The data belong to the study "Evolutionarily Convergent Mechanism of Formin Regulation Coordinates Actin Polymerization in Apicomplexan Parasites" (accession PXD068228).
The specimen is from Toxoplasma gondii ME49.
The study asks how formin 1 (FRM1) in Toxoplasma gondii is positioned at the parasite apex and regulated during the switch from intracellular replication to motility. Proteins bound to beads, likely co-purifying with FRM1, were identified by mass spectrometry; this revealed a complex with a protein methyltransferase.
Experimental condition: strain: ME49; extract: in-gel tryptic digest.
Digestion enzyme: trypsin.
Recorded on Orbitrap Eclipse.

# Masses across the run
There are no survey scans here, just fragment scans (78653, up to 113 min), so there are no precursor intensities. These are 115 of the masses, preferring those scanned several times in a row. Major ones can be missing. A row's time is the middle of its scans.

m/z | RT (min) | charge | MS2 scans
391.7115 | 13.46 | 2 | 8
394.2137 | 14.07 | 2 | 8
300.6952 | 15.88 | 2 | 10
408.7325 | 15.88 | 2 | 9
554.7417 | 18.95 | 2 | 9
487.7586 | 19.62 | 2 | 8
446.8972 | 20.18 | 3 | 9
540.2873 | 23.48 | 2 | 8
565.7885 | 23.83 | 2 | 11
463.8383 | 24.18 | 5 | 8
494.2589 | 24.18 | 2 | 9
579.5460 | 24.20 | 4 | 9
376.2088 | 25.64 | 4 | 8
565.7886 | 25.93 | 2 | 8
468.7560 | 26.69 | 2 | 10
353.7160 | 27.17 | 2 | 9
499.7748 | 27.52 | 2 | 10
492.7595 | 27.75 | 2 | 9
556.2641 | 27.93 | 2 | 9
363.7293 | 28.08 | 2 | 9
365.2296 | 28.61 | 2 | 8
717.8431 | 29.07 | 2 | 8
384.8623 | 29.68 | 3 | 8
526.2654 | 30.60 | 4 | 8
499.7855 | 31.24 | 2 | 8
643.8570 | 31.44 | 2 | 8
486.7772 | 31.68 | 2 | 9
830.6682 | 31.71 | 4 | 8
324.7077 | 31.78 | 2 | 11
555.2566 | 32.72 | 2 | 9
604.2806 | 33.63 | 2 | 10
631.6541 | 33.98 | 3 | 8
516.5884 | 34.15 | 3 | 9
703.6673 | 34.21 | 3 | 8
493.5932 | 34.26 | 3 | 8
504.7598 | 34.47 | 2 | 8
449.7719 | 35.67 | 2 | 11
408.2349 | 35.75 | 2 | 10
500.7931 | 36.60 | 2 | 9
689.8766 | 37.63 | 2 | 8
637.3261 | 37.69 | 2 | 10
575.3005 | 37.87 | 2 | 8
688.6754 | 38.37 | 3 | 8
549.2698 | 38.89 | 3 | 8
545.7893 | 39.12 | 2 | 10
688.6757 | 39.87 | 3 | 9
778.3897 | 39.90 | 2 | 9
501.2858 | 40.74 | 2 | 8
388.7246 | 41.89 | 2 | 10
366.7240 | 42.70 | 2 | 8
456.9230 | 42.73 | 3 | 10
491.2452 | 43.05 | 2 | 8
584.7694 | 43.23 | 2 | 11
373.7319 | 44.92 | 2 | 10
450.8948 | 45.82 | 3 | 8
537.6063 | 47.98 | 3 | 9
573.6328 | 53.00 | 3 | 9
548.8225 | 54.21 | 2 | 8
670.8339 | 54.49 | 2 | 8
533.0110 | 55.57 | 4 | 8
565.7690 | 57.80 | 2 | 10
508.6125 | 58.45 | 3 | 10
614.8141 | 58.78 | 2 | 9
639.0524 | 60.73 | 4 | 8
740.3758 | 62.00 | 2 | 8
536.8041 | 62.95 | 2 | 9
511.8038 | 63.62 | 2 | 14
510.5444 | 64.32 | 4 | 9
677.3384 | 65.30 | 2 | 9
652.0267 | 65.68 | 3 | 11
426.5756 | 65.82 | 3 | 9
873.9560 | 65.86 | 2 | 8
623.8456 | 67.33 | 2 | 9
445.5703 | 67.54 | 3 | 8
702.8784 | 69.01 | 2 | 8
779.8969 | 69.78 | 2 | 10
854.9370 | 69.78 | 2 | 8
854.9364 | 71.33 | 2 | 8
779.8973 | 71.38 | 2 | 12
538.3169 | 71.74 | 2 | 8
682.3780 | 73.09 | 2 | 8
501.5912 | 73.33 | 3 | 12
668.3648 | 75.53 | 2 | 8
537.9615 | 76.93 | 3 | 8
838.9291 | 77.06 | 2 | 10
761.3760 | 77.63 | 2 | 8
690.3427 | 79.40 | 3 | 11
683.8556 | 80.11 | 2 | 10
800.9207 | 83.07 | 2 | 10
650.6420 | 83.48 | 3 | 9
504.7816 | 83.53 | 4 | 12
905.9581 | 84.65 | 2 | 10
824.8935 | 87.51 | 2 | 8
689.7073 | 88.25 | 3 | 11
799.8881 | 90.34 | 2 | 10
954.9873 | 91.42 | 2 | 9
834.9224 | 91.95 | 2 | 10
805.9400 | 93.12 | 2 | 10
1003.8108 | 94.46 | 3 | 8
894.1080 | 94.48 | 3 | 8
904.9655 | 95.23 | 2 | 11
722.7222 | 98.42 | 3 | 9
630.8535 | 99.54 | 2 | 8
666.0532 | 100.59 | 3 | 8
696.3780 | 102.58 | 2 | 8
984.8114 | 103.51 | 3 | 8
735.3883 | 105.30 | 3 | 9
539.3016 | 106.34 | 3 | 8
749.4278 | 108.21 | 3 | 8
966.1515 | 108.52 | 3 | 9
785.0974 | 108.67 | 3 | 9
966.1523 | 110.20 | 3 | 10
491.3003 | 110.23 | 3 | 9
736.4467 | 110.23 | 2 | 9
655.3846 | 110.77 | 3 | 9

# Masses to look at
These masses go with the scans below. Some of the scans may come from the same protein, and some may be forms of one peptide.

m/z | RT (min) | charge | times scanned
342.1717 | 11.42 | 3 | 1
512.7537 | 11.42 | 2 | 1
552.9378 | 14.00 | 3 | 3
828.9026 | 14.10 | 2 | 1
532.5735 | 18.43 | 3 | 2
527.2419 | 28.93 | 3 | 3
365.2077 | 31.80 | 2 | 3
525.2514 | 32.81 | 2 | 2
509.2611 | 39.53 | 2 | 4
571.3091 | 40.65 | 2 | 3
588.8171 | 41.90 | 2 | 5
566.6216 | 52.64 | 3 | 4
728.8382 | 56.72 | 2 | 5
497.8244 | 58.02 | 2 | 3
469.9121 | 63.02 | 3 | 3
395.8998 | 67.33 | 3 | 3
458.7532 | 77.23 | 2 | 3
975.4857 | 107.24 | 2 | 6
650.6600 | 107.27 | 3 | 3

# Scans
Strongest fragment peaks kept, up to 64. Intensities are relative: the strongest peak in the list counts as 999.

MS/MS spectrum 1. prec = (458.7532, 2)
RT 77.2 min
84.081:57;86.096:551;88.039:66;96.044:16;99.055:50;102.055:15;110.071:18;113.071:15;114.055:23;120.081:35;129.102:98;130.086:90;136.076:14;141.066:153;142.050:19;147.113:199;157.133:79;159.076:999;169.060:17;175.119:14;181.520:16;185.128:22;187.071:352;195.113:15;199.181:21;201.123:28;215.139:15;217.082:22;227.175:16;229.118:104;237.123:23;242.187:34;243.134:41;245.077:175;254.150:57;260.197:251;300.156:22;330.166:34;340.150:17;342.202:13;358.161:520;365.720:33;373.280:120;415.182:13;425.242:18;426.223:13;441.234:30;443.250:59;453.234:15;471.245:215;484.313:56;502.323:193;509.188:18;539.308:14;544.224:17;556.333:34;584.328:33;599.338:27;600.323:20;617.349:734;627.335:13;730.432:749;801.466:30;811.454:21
Marked peaks: y1 147.113 | y2 260.197 | y3 373.280 | y4 502.323 | y5 617.349 | y6 730.432 | y6²⁺ 365.720 | y7 801.466 | b2 187.071 | b3 300.156 | b4 415.182 | b5 544.224 | y1-H2O 129.102 | y1-NH3 130.086 | y2-H2O 242.187 | y4-H2O 484.313 | y5-H2O 599.338 | y5-NH3 600.323 | b2-H2O 169.060 | a1 88.039 | a2 159.076 | int(AL-CO) 157.133 | int(AL) 185.128 | int(LL-CO) 199.181 | int(LD-CO) 201.123 | int(EL-CO) 215.139 | int(DE-CO) 217.082 | int(LL) 227.175 | int(LD) 229.118 | int(EL) 243.134 | int(DE) 245.077 | int(LDE-H2O) 340.150 | int(LDE) 358.161 | int(LDEL) 471.245 | immonium K-NH3 84.081 | immonium L/I 86.096 | immonium E 102.055
Candidate: DALDELLK (confidence 99%)
From: DnaJ family Sec63 protein (TGME49_260630, S8F1F1)

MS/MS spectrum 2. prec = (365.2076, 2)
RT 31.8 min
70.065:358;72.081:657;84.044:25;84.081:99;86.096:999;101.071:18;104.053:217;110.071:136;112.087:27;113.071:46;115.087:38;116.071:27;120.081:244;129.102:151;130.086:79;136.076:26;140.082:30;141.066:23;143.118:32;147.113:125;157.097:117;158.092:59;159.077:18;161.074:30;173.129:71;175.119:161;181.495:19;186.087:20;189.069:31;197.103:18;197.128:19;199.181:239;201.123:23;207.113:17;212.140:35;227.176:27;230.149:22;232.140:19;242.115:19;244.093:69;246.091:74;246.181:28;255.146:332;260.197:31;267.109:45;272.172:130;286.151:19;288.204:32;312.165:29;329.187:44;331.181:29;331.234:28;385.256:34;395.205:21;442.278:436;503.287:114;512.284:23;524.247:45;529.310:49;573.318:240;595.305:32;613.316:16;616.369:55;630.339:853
Marked peaks: y1 175.119 | y2 272.172 | y3 385.256 | y4 442.278 | y5 573.318 | y6 630.339 | b2 157.097 | y1-NH3 158.092 | y2-NH3 255.146 | y6-NH3 613.316 | a2 129.102 | int(GM-CO) 161.074 | int(GM) 189.069 | int(GMG) 246.091 | immonium P 70.065 | immonium V 72.081 | immonium L/I 86.096 | immonium M 104.053 | immonium R-NH3 112.087
Candidate: VGMGLPR (confidence 99%)
From: DnaJ family Sec63 protein (TGME49_260630, S8F1F1)

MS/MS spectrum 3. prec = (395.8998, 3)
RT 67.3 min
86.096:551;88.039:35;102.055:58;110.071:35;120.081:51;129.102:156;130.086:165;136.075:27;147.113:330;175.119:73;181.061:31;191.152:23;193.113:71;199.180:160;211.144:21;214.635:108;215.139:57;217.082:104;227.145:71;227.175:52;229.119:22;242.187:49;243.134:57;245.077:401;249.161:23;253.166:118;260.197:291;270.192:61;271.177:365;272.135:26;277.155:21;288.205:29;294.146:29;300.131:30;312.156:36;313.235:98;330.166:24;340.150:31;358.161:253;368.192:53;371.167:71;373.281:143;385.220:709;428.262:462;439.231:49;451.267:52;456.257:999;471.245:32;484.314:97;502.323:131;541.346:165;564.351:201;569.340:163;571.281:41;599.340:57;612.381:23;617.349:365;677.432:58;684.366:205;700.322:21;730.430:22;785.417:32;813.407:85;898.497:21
Compared with scan 1, this peptide measures about 269.19 Da heavier. The peaks in common include scan 1's y1, y2, y3, y4, y5 and y6. Shifted by that mass: that scan's b2 to 456.257 (b4 here), b3 to 569.340 (b5 here), b4 to 684.366 (b6 here), b5 to 813.407 (b7 here).
Marked peaks: y1 147.113 | y2 260.197 | y3 373.281 | y4 502.323 | y5 617.349 | y6 730.430 | b2 270.192 | b3 385.220 | b3²⁺ 193.113 | b4 456.257 | b5 569.340 | b6 684.366 | b7 813.407 | y1-H2O 129.102 | y1-NH3 130.086 | y2-H2O 242.187 | y4-H2O 484.314 | y5-H2O 599.340 | b2-NH3 253.166 | b3-NH3 368.192 | b4-NH3 439.231 | a4 428.262 | a5 541.346 | a7 785.417 | int(LL-CO) 199.180 | int(EL-CO) 215.139 | int(DE-CO) 217.082 | int(LL) 227.175 | int(LD) 229.119 | int(EL) 243.134 | int(DE) 245.077 | int(RD) 272.135 | int(LDE-H2O) 340.150 | int(LDE) 358.161 | int(LDEL) 471.245 | immonium L/I 86.096 | immonium D 88.039 | immonium E 102.055
Candidate: LRDALDELLK (confidence 99%)
From: DnaJ family Sec63 protein (TGME49_260630, S8F1F1)

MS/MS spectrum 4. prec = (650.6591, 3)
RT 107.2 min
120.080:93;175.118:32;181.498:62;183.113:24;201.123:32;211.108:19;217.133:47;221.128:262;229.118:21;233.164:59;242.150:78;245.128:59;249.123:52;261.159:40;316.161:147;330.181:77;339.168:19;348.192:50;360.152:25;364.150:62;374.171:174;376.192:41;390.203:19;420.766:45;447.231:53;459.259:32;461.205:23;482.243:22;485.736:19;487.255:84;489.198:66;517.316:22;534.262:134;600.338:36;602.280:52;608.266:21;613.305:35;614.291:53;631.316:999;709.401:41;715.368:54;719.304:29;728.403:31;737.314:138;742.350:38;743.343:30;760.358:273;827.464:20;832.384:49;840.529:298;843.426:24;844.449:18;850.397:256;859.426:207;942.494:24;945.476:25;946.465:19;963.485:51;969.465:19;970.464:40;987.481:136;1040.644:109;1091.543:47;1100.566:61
Marked peaks: y1 175.118 | y3 376.192 | y4 447.231 | y5 534.262 | y6 631.316 | y6²⁺ 316.161 | y7 760.358 | y8 859.426 | y9 987.481 | y10 1100.566 | b2 249.123 | b3 364.150 | b4 461.205 | b5 608.266 | b6 737.314 | b7 850.397 | b8 963.485 | b9 1091.543 | y6-H2O 613.305 | y6-NH3 614.291 | y7-H2O 742.350 | y9-H2O 969.465 | y9-NH3 970.464 | y9-NH3²⁺ 485.736 | b6-H2O 719.304 | b7-H2O 832.384 | b8-H2O 945.476 | a2 221.128 | int(VE-CO) 201.123 | int(VE-H2O) 211.108 | int(PF-CO) 217.133 | int(VE) 229.118 | int(LQ) 242.150 | int(PF) 245.128 | int(FDP) 360.152 | int(PFE) 374.171 | int(FEI) 390.203 | int(PFEI) 487.255 | int(DPFE) 489.198 | int(PFEIL) 600.338 | immonium F 120.080
Candidate: TFDPFEILQVEPSASNR (confidence 99%)
From: DnaJ family Sec63 protein (TGME49_260630, S8F1F1)

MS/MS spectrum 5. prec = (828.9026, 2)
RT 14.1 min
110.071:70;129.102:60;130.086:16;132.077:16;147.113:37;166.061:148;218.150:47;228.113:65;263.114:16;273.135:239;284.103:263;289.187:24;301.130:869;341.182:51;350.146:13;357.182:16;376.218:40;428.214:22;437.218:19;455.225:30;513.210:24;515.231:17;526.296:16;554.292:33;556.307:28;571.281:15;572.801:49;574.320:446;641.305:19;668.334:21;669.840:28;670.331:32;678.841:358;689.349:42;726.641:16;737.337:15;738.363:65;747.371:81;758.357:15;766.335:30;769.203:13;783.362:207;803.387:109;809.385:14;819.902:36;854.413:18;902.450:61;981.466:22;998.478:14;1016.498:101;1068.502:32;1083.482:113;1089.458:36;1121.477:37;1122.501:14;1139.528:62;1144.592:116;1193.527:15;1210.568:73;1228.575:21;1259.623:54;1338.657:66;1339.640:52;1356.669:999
Marked peaks: y1 147.113 | y2 218.150 | y3 289.187 | y4 376.218 | y6 574.320 | y7 689.349 | y8 803.387 | y9 902.450 | y10 1016.498 | y11 1144.592 | y11²⁺ 572.801 | y12 1259.623 | y13 1356.669 | y13²⁺ 678.841 | y14²⁺ 747.371 | b2 301.130 | b4 513.210 | b5 641.305 | b7 854.413 | b9 1083.482 | y1-H2O 129.102 | y1-NH3 130.086 | y6-H2O 556.307 | y13-H2O 1338.657 | y13-NH3 1339.640 | y13-H2O²⁺ 669.840 | y13-NH3²⁺ 670.331 | y14-H2O²⁺ 738.363 | b6-H2O 737.337 | a2 273.135 | parent-H2O²⁺ 819.902 | int(PDK) 341.182 | int(HPD) 350.146 | int(PTSAA) 428.214 | int(PDKN) 455.225 | int(PDKNV) 554.292 | int(PDKNVN) 668.334 | immonium H 110.071
Candidate: YHPDKNVNDPTSAAK (confidence 99%)
From: DnaJ family Sec63 protein (TGME49_260630, S8F1F1)

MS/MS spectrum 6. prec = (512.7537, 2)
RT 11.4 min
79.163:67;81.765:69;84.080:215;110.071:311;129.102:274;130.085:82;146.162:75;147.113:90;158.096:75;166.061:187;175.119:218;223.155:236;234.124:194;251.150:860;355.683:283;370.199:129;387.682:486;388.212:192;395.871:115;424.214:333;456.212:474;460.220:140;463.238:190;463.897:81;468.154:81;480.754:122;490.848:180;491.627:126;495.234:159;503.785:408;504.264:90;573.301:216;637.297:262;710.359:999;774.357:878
Marked peaks: y1 175.119 | y5 637.297 | y6 774.357 | y6²⁺ 387.682 | y7²⁺ 456.212 | b2 251.150 | b3 388.212 | y5-CH4SO 573.301 | y6-CH4SO 710.359 | y6-CH4SO²⁺ 355.683 | y7-CH4SO²⁺ 424.214 | b3-H2O 370.199 | a2 223.155 | parent-CH4SO²⁺ 480.754 | immonium H 110.071
Candidate: LHHLM(ox)SDR (confidence 99%)
From: DnaJ family Sec63 protein (TGME49_260630, S8F1F1)

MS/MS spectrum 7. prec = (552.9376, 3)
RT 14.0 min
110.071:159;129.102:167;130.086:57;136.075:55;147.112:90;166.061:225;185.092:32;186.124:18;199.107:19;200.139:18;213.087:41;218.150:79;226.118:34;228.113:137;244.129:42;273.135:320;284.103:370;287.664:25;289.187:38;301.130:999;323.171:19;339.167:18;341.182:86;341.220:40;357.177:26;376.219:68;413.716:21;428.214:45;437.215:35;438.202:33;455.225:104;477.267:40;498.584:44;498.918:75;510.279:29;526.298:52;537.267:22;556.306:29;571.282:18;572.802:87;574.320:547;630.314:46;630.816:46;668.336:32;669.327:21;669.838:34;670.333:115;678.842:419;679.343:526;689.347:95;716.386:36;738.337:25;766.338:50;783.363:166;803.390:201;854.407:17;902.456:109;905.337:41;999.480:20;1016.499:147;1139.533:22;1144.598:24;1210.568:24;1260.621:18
Same neutral mass as scan 5, at another charge and at about the same time. Recurring here: that scan's y6, y7, y8, y9, y10, y11, y11²⁺ and y13²⁺.
Marked peaks: y1 147.112 | y2 218.150 | y3 289.187 | y4 376.219 | y5 477.267 | y6 574.320 | y6²⁺ 287.664 | y7 689.347 | y8 803.390 | y9 902.456 | y10 1016.499 | y11 1144.598 | y11²⁺ 572.802 | y12²⁺ 630.314 | y13²⁺ 678.842 | y14³⁺ 498.584 | b2 301.130 | y1-H2O 129.102 | y1-NH3 130.086 | y2-H2O 200.139 | y6-H2O 556.306 | y10-NH3 999.480 | y13-H2O²⁺ 669.838 | y13-NH3²⁺ 670.333 | a2 273.135 | int(PD-CO) 185.092 | int(PT) 199.107 | int(PD) 213.087 | int(DK) 244.129 | int(PDK) 341.182 | int(PTSA) 357.177 | int(PTSAA) 428.214 | int(PDKN) 455.225 | int(PDKNVN) 668.336 | immonium H 110.071 | immonium Y 136.075 | y14³⁺+i 498.918 | y12²⁺+i 630.816 | y13²⁺+i 679.343
Candidate: YHPDKNVNDPTSAAK (confidence 99%)
From: DnaJ family Sec63 protein (TGME49_260630, S8F1F1)

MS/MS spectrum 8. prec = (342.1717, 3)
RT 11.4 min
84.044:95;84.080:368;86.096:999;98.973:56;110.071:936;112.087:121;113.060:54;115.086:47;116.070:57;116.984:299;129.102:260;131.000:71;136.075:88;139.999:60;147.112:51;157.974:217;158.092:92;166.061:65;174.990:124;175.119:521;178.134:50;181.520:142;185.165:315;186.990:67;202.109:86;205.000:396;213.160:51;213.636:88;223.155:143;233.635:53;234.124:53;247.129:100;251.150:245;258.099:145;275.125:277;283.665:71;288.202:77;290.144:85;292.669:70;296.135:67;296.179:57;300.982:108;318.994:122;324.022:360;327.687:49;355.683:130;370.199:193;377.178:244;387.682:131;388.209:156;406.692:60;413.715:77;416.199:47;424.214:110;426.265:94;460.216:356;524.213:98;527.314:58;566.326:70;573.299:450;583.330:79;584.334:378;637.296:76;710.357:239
Same neutral mass as scan 6, in a different charge state and at about the same time. Recurring here: that scan's b2, b3, y1, y5 and y6²⁺.
Marked peaks: y1 175.119 | y2 290.144 | y3 377.178 | y4 524.213 | y5 637.296 | y6²⁺ 387.682 | b2 251.150 | b3 388.209 | y1-NH3 158.092 | y4-CH4SO 460.216 | y5-CH4SO 573.299 | y6-CH4SO 710.357 | y6-CH4SO²⁺ 355.683 | b3-H2O 370.199 | b5-CH4SO 584.334 | a2 223.155 | immonium L/I 86.096 | immonium H 110.071 | immonium R-NH3 112.087
Candidate: LHHLM(ox)SDR (confidence 99%)
From: DnaJ family Sec63 protein (TGME49_260630, S8F1F1)

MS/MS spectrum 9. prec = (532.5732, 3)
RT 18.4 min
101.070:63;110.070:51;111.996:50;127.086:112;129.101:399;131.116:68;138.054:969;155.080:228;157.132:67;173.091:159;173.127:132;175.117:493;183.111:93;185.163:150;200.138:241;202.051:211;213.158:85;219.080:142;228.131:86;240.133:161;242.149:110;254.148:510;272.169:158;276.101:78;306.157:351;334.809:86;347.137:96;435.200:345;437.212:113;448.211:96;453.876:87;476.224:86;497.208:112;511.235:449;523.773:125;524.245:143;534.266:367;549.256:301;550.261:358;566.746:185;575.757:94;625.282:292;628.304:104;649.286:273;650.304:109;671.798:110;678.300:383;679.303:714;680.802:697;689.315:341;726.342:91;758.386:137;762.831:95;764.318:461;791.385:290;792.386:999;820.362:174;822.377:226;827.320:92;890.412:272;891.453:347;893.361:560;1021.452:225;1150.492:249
Marked peaks: y1 175.117 | y2 306.157 | y3 435.200 | y4 534.266 | y5 649.286 | y6 764.318 | y7 893.361 | y8 1021.452 | y8²⁺ 511.235 | y9 1150.492 | y9²⁺ 575.757 | y10²⁺ 625.282 | y11²⁺ 689.315 | y12²⁺ 762.831 | b2 219.080 | b3 347.137 | y9-H2O²⁺ 566.746 | y11-NH3²⁺ 680.802 | b2-CH4SO 155.080 | immonium Q 101.070
Candidate: AM(ox)QVEKEDDVEMR (confidence 99%)
From: DnaJ family Sec63 protein (TGME49_260630, S8F1F1)

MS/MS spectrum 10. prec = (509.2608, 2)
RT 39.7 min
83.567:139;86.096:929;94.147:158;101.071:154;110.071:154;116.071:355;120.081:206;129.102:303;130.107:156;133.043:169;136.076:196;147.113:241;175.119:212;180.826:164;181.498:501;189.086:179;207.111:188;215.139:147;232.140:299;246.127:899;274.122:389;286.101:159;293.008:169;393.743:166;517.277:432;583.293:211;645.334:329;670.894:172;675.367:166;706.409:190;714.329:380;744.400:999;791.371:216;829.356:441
Marked peaks: y1 175.119 | y2 232.140 | y5 517.277 | y6 645.334 | y7 744.400 | b2 274.122 | a1 133.043 | a2 246.127 | immonium L/I 86.096 | immonium Q 101.071
Candidate: C(cam)LVQGLDGR (confidence 99%)
From: DnaJ family Sec63 protein (TGME49_260630, S8F1F1)

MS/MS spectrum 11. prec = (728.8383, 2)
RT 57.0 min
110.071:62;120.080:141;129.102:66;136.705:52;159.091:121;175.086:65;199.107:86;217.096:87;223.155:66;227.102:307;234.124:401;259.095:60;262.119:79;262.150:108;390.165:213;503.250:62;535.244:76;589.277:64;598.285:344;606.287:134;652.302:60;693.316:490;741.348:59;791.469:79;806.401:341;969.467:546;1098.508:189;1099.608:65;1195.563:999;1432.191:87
Marked peaks: y2 262.150 | y5 535.244 | y6 606.287 | y7 693.316 | y8 806.401 | y9 969.467 | y10 1098.508 | y11 1195.563 | y11²⁺ 598.285 | b2 262.119 | y11-H2O²⁺ 589.277 | a2 234.124 | int(PE-CO) 199.107 | int(PE) 227.102 | int(PEY) 390.165 | int(PEYL) 503.250 | immonium F 120.080
Candidate: NFPEYLSASGESR (confidence 99%)
From: DnaJ family Sec63 protein (TGME49_260630, S8F1F1)

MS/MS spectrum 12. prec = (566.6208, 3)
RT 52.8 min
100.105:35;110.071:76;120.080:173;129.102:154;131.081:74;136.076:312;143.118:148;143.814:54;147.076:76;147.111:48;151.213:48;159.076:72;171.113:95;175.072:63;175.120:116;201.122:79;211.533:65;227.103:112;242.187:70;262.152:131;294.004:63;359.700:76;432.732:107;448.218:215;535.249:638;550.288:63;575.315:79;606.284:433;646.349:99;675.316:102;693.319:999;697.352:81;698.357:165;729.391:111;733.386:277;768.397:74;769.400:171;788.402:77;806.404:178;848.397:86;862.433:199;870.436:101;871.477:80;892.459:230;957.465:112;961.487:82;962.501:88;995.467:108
Relative to scan 11, the neutral mass is about 241.18 Da heavier. The peaks in common include scan 11's y2, y5, y6, y7 and y8.
Marked peaks: y1 175.120 | y2 262.152 | y4 448.218 | y5 535.249 | y6 606.284 | y7 693.319 | y8 806.404 | b2 242.187 | b6 729.391 | b7 892.459 | y7-H2O 675.316 | y8-H2O 788.402 | int(SA-CO) 131.081 | int(SA) 159.076 | int(LS) 201.122 | int(PE) 227.103 | immonium F 120.080 | immonium Y 136.076
Candidate: LKNFPEYLSASGESR (confidence 99%)
From: DnaJ family Sec63 protein (TGME49_260630, S8F1F1)

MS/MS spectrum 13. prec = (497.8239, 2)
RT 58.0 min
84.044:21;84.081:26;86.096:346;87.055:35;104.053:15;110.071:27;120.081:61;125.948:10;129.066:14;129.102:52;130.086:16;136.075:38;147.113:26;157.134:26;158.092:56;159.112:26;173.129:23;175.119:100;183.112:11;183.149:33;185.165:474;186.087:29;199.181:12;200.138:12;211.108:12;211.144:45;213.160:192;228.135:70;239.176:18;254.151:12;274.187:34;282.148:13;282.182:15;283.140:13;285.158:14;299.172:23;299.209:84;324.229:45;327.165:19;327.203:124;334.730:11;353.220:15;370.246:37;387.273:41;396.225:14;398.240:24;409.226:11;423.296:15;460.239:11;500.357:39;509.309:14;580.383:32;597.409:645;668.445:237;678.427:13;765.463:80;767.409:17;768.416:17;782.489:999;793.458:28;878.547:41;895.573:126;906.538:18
Marked peaks: y1 175.119 | y2 274.187 | y3 387.273 | y4 500.357 | y5 597.409 | y5²⁺ 299.209 | y6 668.445 | y6²⁺ 334.730 | y7 782.489 | y8 895.573 | b2 213.160 | b3 327.203 | b4 398.240 | y1-NH3 158.092 | y3-NH3 370.246 | y5-NH3 580.383 | y7-NH3 765.463 | y8-NH3 878.547 | a2 185.165 | int(PI-CO) 183.149 | int(NA) 186.087 | int(LN-CO) 200.138 | int(PI) 211.144 | int(LN) 228.135 | int(API) 282.182 | int(NAP) 283.140 | int(LNA) 299.172 | int(PII) 324.229 | int(LNAP) 396.225 | int(PIIV) 423.296 | immonium L/I 86.096 | immonium N 87.055
Candidate: VLNAPIIVR (confidence 99%)
From: DnaJ family Sec63 protein (TGME49_260630, S8F1F1)

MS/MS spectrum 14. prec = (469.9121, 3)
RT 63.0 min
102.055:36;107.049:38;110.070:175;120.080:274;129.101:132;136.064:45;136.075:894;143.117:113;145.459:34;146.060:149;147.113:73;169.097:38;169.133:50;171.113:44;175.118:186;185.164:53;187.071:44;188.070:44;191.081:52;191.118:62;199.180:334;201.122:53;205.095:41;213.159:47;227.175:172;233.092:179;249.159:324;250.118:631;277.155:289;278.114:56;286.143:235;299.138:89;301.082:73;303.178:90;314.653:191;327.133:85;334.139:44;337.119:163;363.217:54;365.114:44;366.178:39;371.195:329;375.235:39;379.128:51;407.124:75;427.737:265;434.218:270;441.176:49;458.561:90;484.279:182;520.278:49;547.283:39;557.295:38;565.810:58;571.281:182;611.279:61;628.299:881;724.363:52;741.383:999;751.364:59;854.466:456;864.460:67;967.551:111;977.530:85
Marked peaks: y1 175.118 | y2 303.178 | y3 434.218 | y4 571.281 | y4²⁺ 286.143 | y5 628.299 | y5²⁺ 314.653 | y6 741.383 | y6²⁺ 371.195 | y7 854.466 | y7²⁺ 427.737 | y8 967.551 | y8²⁺ 484.279 | y9²⁺ 565.810 | b2 278.114 | b3 441.176 | y6-NH3 724.363 | y9-NH3²⁺ 557.295 | a2 250.118 | int(LG-CO) 143.117 | int(LG) 171.113 | int(LI-CO) 199.180 | int(LI) 227.175 | int(YL-CO) 249.159 | int(YL) 277.155 | int(YY-CO) 299.138 | int(YY) 327.133 | immonium H 110.070 | immonium Y 136.075
Candidate: NYYLILGHMQR (confidence 99%)
From: DnaJ family Sec63 protein (TGME49_260630, S8F1F1)

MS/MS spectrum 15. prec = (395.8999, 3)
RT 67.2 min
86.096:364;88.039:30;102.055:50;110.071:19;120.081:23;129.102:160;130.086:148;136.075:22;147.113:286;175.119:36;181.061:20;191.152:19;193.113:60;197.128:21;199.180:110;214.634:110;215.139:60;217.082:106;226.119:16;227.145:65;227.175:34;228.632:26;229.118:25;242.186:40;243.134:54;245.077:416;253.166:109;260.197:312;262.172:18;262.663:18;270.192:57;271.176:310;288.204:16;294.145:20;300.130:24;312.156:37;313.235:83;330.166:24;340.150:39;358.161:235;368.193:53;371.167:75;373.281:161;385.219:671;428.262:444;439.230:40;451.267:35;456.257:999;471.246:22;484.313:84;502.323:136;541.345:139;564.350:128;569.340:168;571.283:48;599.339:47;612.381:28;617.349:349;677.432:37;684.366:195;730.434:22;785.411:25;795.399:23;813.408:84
The same precursor as scan 3 and at about the same time. Recurring here: scan 3's b6, b7, y1, y2, y3, y4, y5 and y6.
Marked peaks: y1 147.113 | y2 260.197 | y3 373.281 | y4 502.323 | y5 617.349 | y6 730.434 | b2 270.192 | b3 385.219 | b3²⁺ 193.113 | b4 456.257 | b4²⁺ 228.632 | b5 569.340 | b6 684.366 | b7 813.408 | y1-H2O 129.102 | y1-NH3 130.086 | y2-H2O 242.186 | y4-H2O 484.313 | y5-H2O 599.339 | b2-NH3 253.166 | b3-NH3 368.193 | b4-NH3 439.230 | b7-H2O 795.399 | a4 428.262 | a5 541.345 | a7 785.411 | int(LL-CO) 199.180 | int(EL-CO) 215.139 | int(DE-CO) 217.082 | int(LL) 227.175 | int(LD) 229.118 | int(EL) 243.134 | int(DE) 245.077 | int(LDE-H2O) 340.150 | int(LDE) 358.161 | int(LDEL) 471.246 | immonium L/I 86.096 | immonium D 88.039 | immonium E 102.055
Candidate: LRDALDELLK (confidence 99%)
From: DnaJ family Sec63 protein (TGME49_260630, S8F1F1)

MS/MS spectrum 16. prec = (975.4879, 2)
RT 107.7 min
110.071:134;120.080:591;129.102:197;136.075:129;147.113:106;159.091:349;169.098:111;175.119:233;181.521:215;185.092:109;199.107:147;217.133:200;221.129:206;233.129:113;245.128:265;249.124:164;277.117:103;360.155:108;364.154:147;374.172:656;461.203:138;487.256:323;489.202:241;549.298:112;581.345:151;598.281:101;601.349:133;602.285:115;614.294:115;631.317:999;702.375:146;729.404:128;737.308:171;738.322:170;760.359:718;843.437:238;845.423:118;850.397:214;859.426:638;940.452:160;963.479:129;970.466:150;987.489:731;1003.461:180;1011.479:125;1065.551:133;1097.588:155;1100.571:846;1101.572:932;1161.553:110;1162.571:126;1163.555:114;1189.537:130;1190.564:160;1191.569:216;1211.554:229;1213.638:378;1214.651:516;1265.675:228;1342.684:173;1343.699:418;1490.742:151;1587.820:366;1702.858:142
The same neutral mass as scan 4, at another charge and at about the same time. Shared peaks include scan 4's b7, b8, y1, y6, y7, y8, y9 and y10.
Marked peaks: y1 175.119 | y6 631.317 | y7 760.359 | y8 859.426 | y9 987.489 | y10 1100.571 | y12 1342.684 | b2 249.124 | b3 364.154 | b4 461.203 | b6 737.308 | b7 850.397 | b8 963.479 | y6-NH3 614.294 | y9-NH3 970.466 | a2 221.129 | int(PS) 185.092 | int(PF-CO) 217.133 | int(PF) 245.128 | int(FE) 277.117 | int(FDP) 360.155 | int(PFE) 374.172 | int(PFEI) 487.256 | int(DPFE) 489.202 | immonium F 120.080 | y10+i 1101.572
Candidate: TFDPFEILQVEPSASNR (confidence 99%)
From: DnaJ family Sec63 protein (TGME49_260630, S8F1F1)

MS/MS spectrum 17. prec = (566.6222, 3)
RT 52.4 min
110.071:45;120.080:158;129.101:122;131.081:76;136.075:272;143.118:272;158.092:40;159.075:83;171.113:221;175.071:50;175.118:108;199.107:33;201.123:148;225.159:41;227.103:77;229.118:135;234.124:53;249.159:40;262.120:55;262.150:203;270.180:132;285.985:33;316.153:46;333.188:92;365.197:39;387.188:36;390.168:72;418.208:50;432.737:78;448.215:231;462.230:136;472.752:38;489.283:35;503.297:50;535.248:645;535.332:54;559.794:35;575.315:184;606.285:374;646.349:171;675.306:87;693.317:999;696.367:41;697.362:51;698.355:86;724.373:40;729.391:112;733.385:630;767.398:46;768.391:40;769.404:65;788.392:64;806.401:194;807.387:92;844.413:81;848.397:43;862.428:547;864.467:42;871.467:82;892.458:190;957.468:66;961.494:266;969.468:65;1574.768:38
The same precursor as scan 12 and at about the same time. Shared peaks include that scan's b7, y1, y2, y4, y5, y6, y7 and y8.
Marked peaks: y1 175.118 | y2 262.150 | y4 448.215 | y5 535.248 | y6 606.285 | y7 693.317 | y8 806.401 | y9 969.468 | b4 503.297 | b6 729.391 | b6²⁺ 365.197 | b7 892.458 | y1-NH3 158.092 | y7-H2O 675.306 | y8-H2O 788.392 | b2-NH3 225.159 | a7 864.467 | int(SA-CO) 131.081 | int(SA) 159.075 | int(PE-CO) 199.107 | int(LS) 201.123 | int(PE) 227.103 | int(NF-CO) 234.124 | int(NF) 262.120 | int(PEY) 390.168 | immonium F 120.080 | immonium Y 136.075
Candidate: LKNFPEYLSASGESR (confidence 99%)
From: DnaJ family Sec63 protein (TGME49_260630, S8F1F1)

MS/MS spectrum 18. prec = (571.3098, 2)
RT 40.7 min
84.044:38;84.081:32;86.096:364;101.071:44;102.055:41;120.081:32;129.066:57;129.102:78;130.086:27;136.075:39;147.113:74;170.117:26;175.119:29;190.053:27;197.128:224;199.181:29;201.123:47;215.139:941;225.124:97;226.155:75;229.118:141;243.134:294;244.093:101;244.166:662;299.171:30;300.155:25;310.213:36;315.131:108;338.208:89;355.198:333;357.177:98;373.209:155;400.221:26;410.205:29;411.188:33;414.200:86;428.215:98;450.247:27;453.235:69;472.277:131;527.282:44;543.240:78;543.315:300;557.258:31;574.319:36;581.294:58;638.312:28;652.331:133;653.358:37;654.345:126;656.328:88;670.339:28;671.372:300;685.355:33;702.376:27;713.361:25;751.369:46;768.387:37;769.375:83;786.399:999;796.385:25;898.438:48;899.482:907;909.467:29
Marked peaks: y1 147.113 | y2 244.166 | y3 373.209 | y4 472.277 | y5 543.315 | y6 671.372 | y7 786.399 | y8 899.482 | y8²⁺ 450.247 | b2 243.134 | b6 670.339 | y1-H2O 129.102 | y1-NH3 130.086 | y2-H2O 226.155 | y3-H2O 355.198 | y6-H2O 653.358 | y6-NH3 654.345 | y7-H2O 768.387 | y7-NH3 769.375 | b2-H2O 225.124 | b3-H2O 338.208 | b4-H2O 453.235 | b5-H2O 581.294 | b6-H2O 652.331 | a1 102.055 | a2 215.139 | int(ID-CO) 201.123 | int(ID) 229.118 | int(DQ) 244.093 | int(QAV) 299.171 | int(AVE) 300.155 | int(DQA) 315.131 | int(IDQ) 357.177 | int(DQAV) 414.200 | int(IDQA) 428.215 | immonium E-H2O 84.044 | immonium K-NH3 84.081 | immonium L/I 86.096 | immonium Q 101.071
Candidate: EIIDQAVEPK (confidence 99%)
From: DnaJ family Sec63 protein (TGME49_260630, S8F1F1)

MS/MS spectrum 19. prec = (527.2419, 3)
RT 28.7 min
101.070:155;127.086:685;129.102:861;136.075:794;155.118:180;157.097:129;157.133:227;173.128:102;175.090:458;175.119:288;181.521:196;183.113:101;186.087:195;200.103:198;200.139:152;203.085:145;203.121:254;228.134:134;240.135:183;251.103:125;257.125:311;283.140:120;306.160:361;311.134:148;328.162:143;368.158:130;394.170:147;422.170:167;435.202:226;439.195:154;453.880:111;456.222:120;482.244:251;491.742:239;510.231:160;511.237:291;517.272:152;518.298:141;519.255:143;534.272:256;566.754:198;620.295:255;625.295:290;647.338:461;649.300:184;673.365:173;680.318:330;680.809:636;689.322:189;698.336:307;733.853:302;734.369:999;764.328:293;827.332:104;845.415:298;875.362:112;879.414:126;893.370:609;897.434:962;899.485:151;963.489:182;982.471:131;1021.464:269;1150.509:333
Relative to scan 9, this peptide measures about 15.99 Da lighter. Recurring here: scan 9's y5, y6, y7, y8, y8²⁺, y9, y10²⁺ and y11²⁺. Shifted by that mass: scan 9's b2 to 203.085.
Marked peaks: y1 175.119 | y2 306.160 | y3 435.202 | y4 534.272 | y5 649.300 | y6 764.328 | y7 893.370 | y8 1021.464 | y8²⁺ 511.237 | y9 1150.509 | y10²⁺ 625.295 | y11²⁺ 689.322 | b2 203.085 | y7-H2O 875.362 | y9-H2O²⁺ 566.754 | y11-H2O²⁺ 680.318 | y11-NH3²⁺ 680.809 | a2 175.090 | immonium Q 101.070
Candidate: AMQVEKEDDVEMR (confidence 99%)
From: DnaJ family Sec63 protein (TGME49_260630, S8F1F1)

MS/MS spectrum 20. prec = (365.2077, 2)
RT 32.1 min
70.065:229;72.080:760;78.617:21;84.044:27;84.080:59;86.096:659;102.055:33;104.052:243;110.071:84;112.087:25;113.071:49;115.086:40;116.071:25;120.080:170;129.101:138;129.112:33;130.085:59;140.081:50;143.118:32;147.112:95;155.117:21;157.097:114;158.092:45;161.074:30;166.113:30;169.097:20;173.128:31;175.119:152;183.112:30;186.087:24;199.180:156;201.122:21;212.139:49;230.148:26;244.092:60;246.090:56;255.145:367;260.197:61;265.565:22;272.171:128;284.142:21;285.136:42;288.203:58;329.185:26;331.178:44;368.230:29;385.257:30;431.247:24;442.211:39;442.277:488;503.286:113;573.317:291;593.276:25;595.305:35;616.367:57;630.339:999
Same precursor as scan 2 and at about the same time. The peaks in common include scan 2's b2, y1, y2, y3, y4, y5 and y6.
Marked peaks: y1 175.119 | y2 272.171 | y3 385.257 | y4 442.277 | y5 573.317 | y6 630.339 | b2 157.097 | y1-NH3 158.092 | y2-NH3 255.145 | y3-NH3 368.230 | a2 129.101 | int(GMG) 246.090 | immonium P 70.065 | immonium V 72.080 | immonium L/I 86.096 | immonium M 104.052 | immonium R-NH3 112.087 | immonium R 129.112
Candidate: VGMGLPR (confidence 99%)
From: DnaJ family Sec63 protein (TGME49_260630, S8F1F1)

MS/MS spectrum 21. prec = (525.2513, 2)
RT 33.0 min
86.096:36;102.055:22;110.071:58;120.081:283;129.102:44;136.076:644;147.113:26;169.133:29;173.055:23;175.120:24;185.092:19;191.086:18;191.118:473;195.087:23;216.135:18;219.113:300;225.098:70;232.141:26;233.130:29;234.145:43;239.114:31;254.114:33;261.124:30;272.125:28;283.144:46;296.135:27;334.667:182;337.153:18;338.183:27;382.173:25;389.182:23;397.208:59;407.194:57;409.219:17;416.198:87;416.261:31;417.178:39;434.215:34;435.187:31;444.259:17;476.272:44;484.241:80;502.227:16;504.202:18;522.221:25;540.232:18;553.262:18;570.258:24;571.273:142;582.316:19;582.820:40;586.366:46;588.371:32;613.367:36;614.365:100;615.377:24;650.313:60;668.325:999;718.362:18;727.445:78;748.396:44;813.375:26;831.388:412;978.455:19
Marked peaks: y1 147.113 | y2 234.145 | y3 397.208 | y4 484.241 | y5 571.273 | y6 668.325 | y6²⁺ 334.667 | y7 831.388 | y7²⁺ 416.198 | y8 978.455 | b2 219.113 | b3 382.173 | y1-H2O 129.102 | y2-H2O 216.135 | y5-H2O 553.262 | y6-H2O 650.313 | y7-H2O 813.375 | y7-H2O²⁺ 407.194 | a2 191.118 | int(PS) 185.092 | int(YP-CO) 233.130 | int(PSS-H2O) 254.114 | int(YP) 261.124 | int(PSS) 272.125 | int(YPSS) 435.187 | int(PSSYS) 522.221 | immonium F 120.081 | immonium Y 136.076
Candidate: AFYPSSYSK (confidence 99%)
From: DnaJ family Sec63 protein (TGME49_260630, S8F1F1)

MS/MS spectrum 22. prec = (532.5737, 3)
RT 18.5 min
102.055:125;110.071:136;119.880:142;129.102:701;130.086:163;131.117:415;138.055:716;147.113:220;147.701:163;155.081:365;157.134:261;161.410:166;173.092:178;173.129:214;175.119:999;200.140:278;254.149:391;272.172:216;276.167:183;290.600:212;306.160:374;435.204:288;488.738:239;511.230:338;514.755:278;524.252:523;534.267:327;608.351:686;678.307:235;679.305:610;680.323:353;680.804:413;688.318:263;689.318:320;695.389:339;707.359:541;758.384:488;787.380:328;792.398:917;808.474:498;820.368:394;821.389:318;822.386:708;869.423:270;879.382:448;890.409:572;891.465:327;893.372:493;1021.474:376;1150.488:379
The same precursor as scan 9 and at about the same time. Shared peaks include scan 9's y2, y3, y4, y7, y8, y8²⁺, y9 and y11²⁺.
Marked peaks: y1 175.119 | y2 306.160 | y3 435.204 | y4 534.267 | y7 893.372 | y8 1021.474 | y8²⁺ 511.230 | y9 1150.488 | y11²⁺ 689.318 | y11-H2O²⁺ 680.323 | y11-NH3²⁺ 680.804 | b2-CH4SO 155.081 | immonium E 102.055
Candidate: AM(ox)QVEKEDDVEMR (confidence 99%)
From: DnaJ family Sec63 protein (TGME49_260630, S8F1F1)

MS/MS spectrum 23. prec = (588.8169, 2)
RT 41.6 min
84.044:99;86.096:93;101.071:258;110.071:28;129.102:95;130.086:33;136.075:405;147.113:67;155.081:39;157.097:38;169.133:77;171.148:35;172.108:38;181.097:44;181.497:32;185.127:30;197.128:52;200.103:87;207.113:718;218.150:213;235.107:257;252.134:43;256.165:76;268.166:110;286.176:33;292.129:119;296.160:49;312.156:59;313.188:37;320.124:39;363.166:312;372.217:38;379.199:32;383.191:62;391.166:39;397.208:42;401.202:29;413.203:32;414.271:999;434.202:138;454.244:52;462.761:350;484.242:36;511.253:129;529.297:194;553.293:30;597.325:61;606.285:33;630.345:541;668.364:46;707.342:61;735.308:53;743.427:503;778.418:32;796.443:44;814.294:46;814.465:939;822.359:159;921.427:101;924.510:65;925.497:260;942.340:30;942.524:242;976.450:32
Marked peaks: y1 147.113 | y2 218.150 | y4 414.271 | y5 529.297 | y6 630.345 | y7 743.427 | y7²⁺ 372.217 | y8 814.465 | y9 942.524 | y10²⁺ 553.293 | b2 235.107 | b3 363.166 | b4 434.202 | y1-H2O 129.102 | y1-NH3 130.086 | y9-H2O 924.510 | y9-NH3 925.497 | y9-H2O²⁺ 462.761 | a2 207.113 | int(PV-CO) 169.133 | int(QA-CO) 172.108 | int(AL) 185.127 | int(PV) 197.128 | int(QA) 200.103 | int(PVA) 268.166 | int(ALT) 286.176 | int(YQ) 292.129 | int(DPV) 312.156 | int(QAL) 313.188 | int(DPVA) 383.191 | int(ALTD) 401.202 | int(TDPV) 413.203 | immonium Q-NH3 84.044 | immonium L/I 86.096 | immonium Q 101.071 | immonium Y 136.075
Candidate: AYQALTDPVAK (confidence 99%)
From: DnaJ family Sec63 protein (TGME49_260630, S8F1F1)

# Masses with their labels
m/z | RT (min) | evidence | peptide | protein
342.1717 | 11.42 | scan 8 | LHHLM(ox)SDR | DnaJ family Sec63 protein (S8F1F1)
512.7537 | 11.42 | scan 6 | LHHLM(ox)SDR | DnaJ family Sec63 protein (S8F1F1)
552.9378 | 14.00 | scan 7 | YHPDKNVNDPTSAAK | DnaJ family Sec63 protein (S8F1F1)
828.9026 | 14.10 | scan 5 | YHPDKNVNDPTSAAK | DnaJ family Sec63 protein (S8F1F1)
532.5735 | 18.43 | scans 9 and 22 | AM(ox)QVEKEDDVEMR | DnaJ family Sec63 protein (S8F1F1)
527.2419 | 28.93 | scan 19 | AMQVEKEDDVEMR | DnaJ family Sec63 protein (S8F1F1)
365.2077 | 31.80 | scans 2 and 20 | VGMGLPR | DnaJ family Sec63 protein (S8F1F1)
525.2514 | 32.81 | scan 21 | AFYPSSYSK | DnaJ family Sec63 protein (S8F1F1)
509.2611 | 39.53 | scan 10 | C(cam)LVQGLDGR | DnaJ family Sec63 protein (S8F1F1)
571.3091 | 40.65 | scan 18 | EIIDQAVEPK | DnaJ family Sec63 protein (S8F1F1)
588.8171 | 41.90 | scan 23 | AYQALTDPVAK | DnaJ family Sec63 protein (S8F1F1)
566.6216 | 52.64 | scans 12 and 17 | LKNFPEYLSASGESR | DnaJ family Sec63 protein (S8F1F1)
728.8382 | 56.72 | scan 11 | NFPEYLSASGESR | DnaJ family Sec63 protein (S8F1F1)
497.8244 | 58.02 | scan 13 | VLNAPIIVR | DnaJ family Sec63 protein (S8F1F1)
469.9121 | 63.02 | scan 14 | NYYLILGHMQR | DnaJ family Sec63 protein (S8F1F1)
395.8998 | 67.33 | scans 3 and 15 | LRDALDELLK | DnaJ family Sec63 protein (S8F1F1)
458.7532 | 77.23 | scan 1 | DALDELLK | DnaJ family Sec63 protein (S8F1F1)
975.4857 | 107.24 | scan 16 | TFDPFEILQVEPSASNR | DnaJ family Sec63 protein (S8F1F1)
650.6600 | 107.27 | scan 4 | TFDPFEILQVEPSASNR | DnaJ family Sec63 protein (S8F1F1)

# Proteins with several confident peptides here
- Scans 1, 2, 3, 4, 5, 6, 7, 8, 9, 10, 11, 12, 13, 14, 15, 16, 17, 18, 19, 20, 21, 22 and 23: 15 peptides of DnaJ family Sec63 protein (TGME49_260630, S8F1F1). These scans cover residues 48-56, 128-144, 157-171, 178-188, 205-211, 271-308, 311-348 and 379-387 of its 675 residues.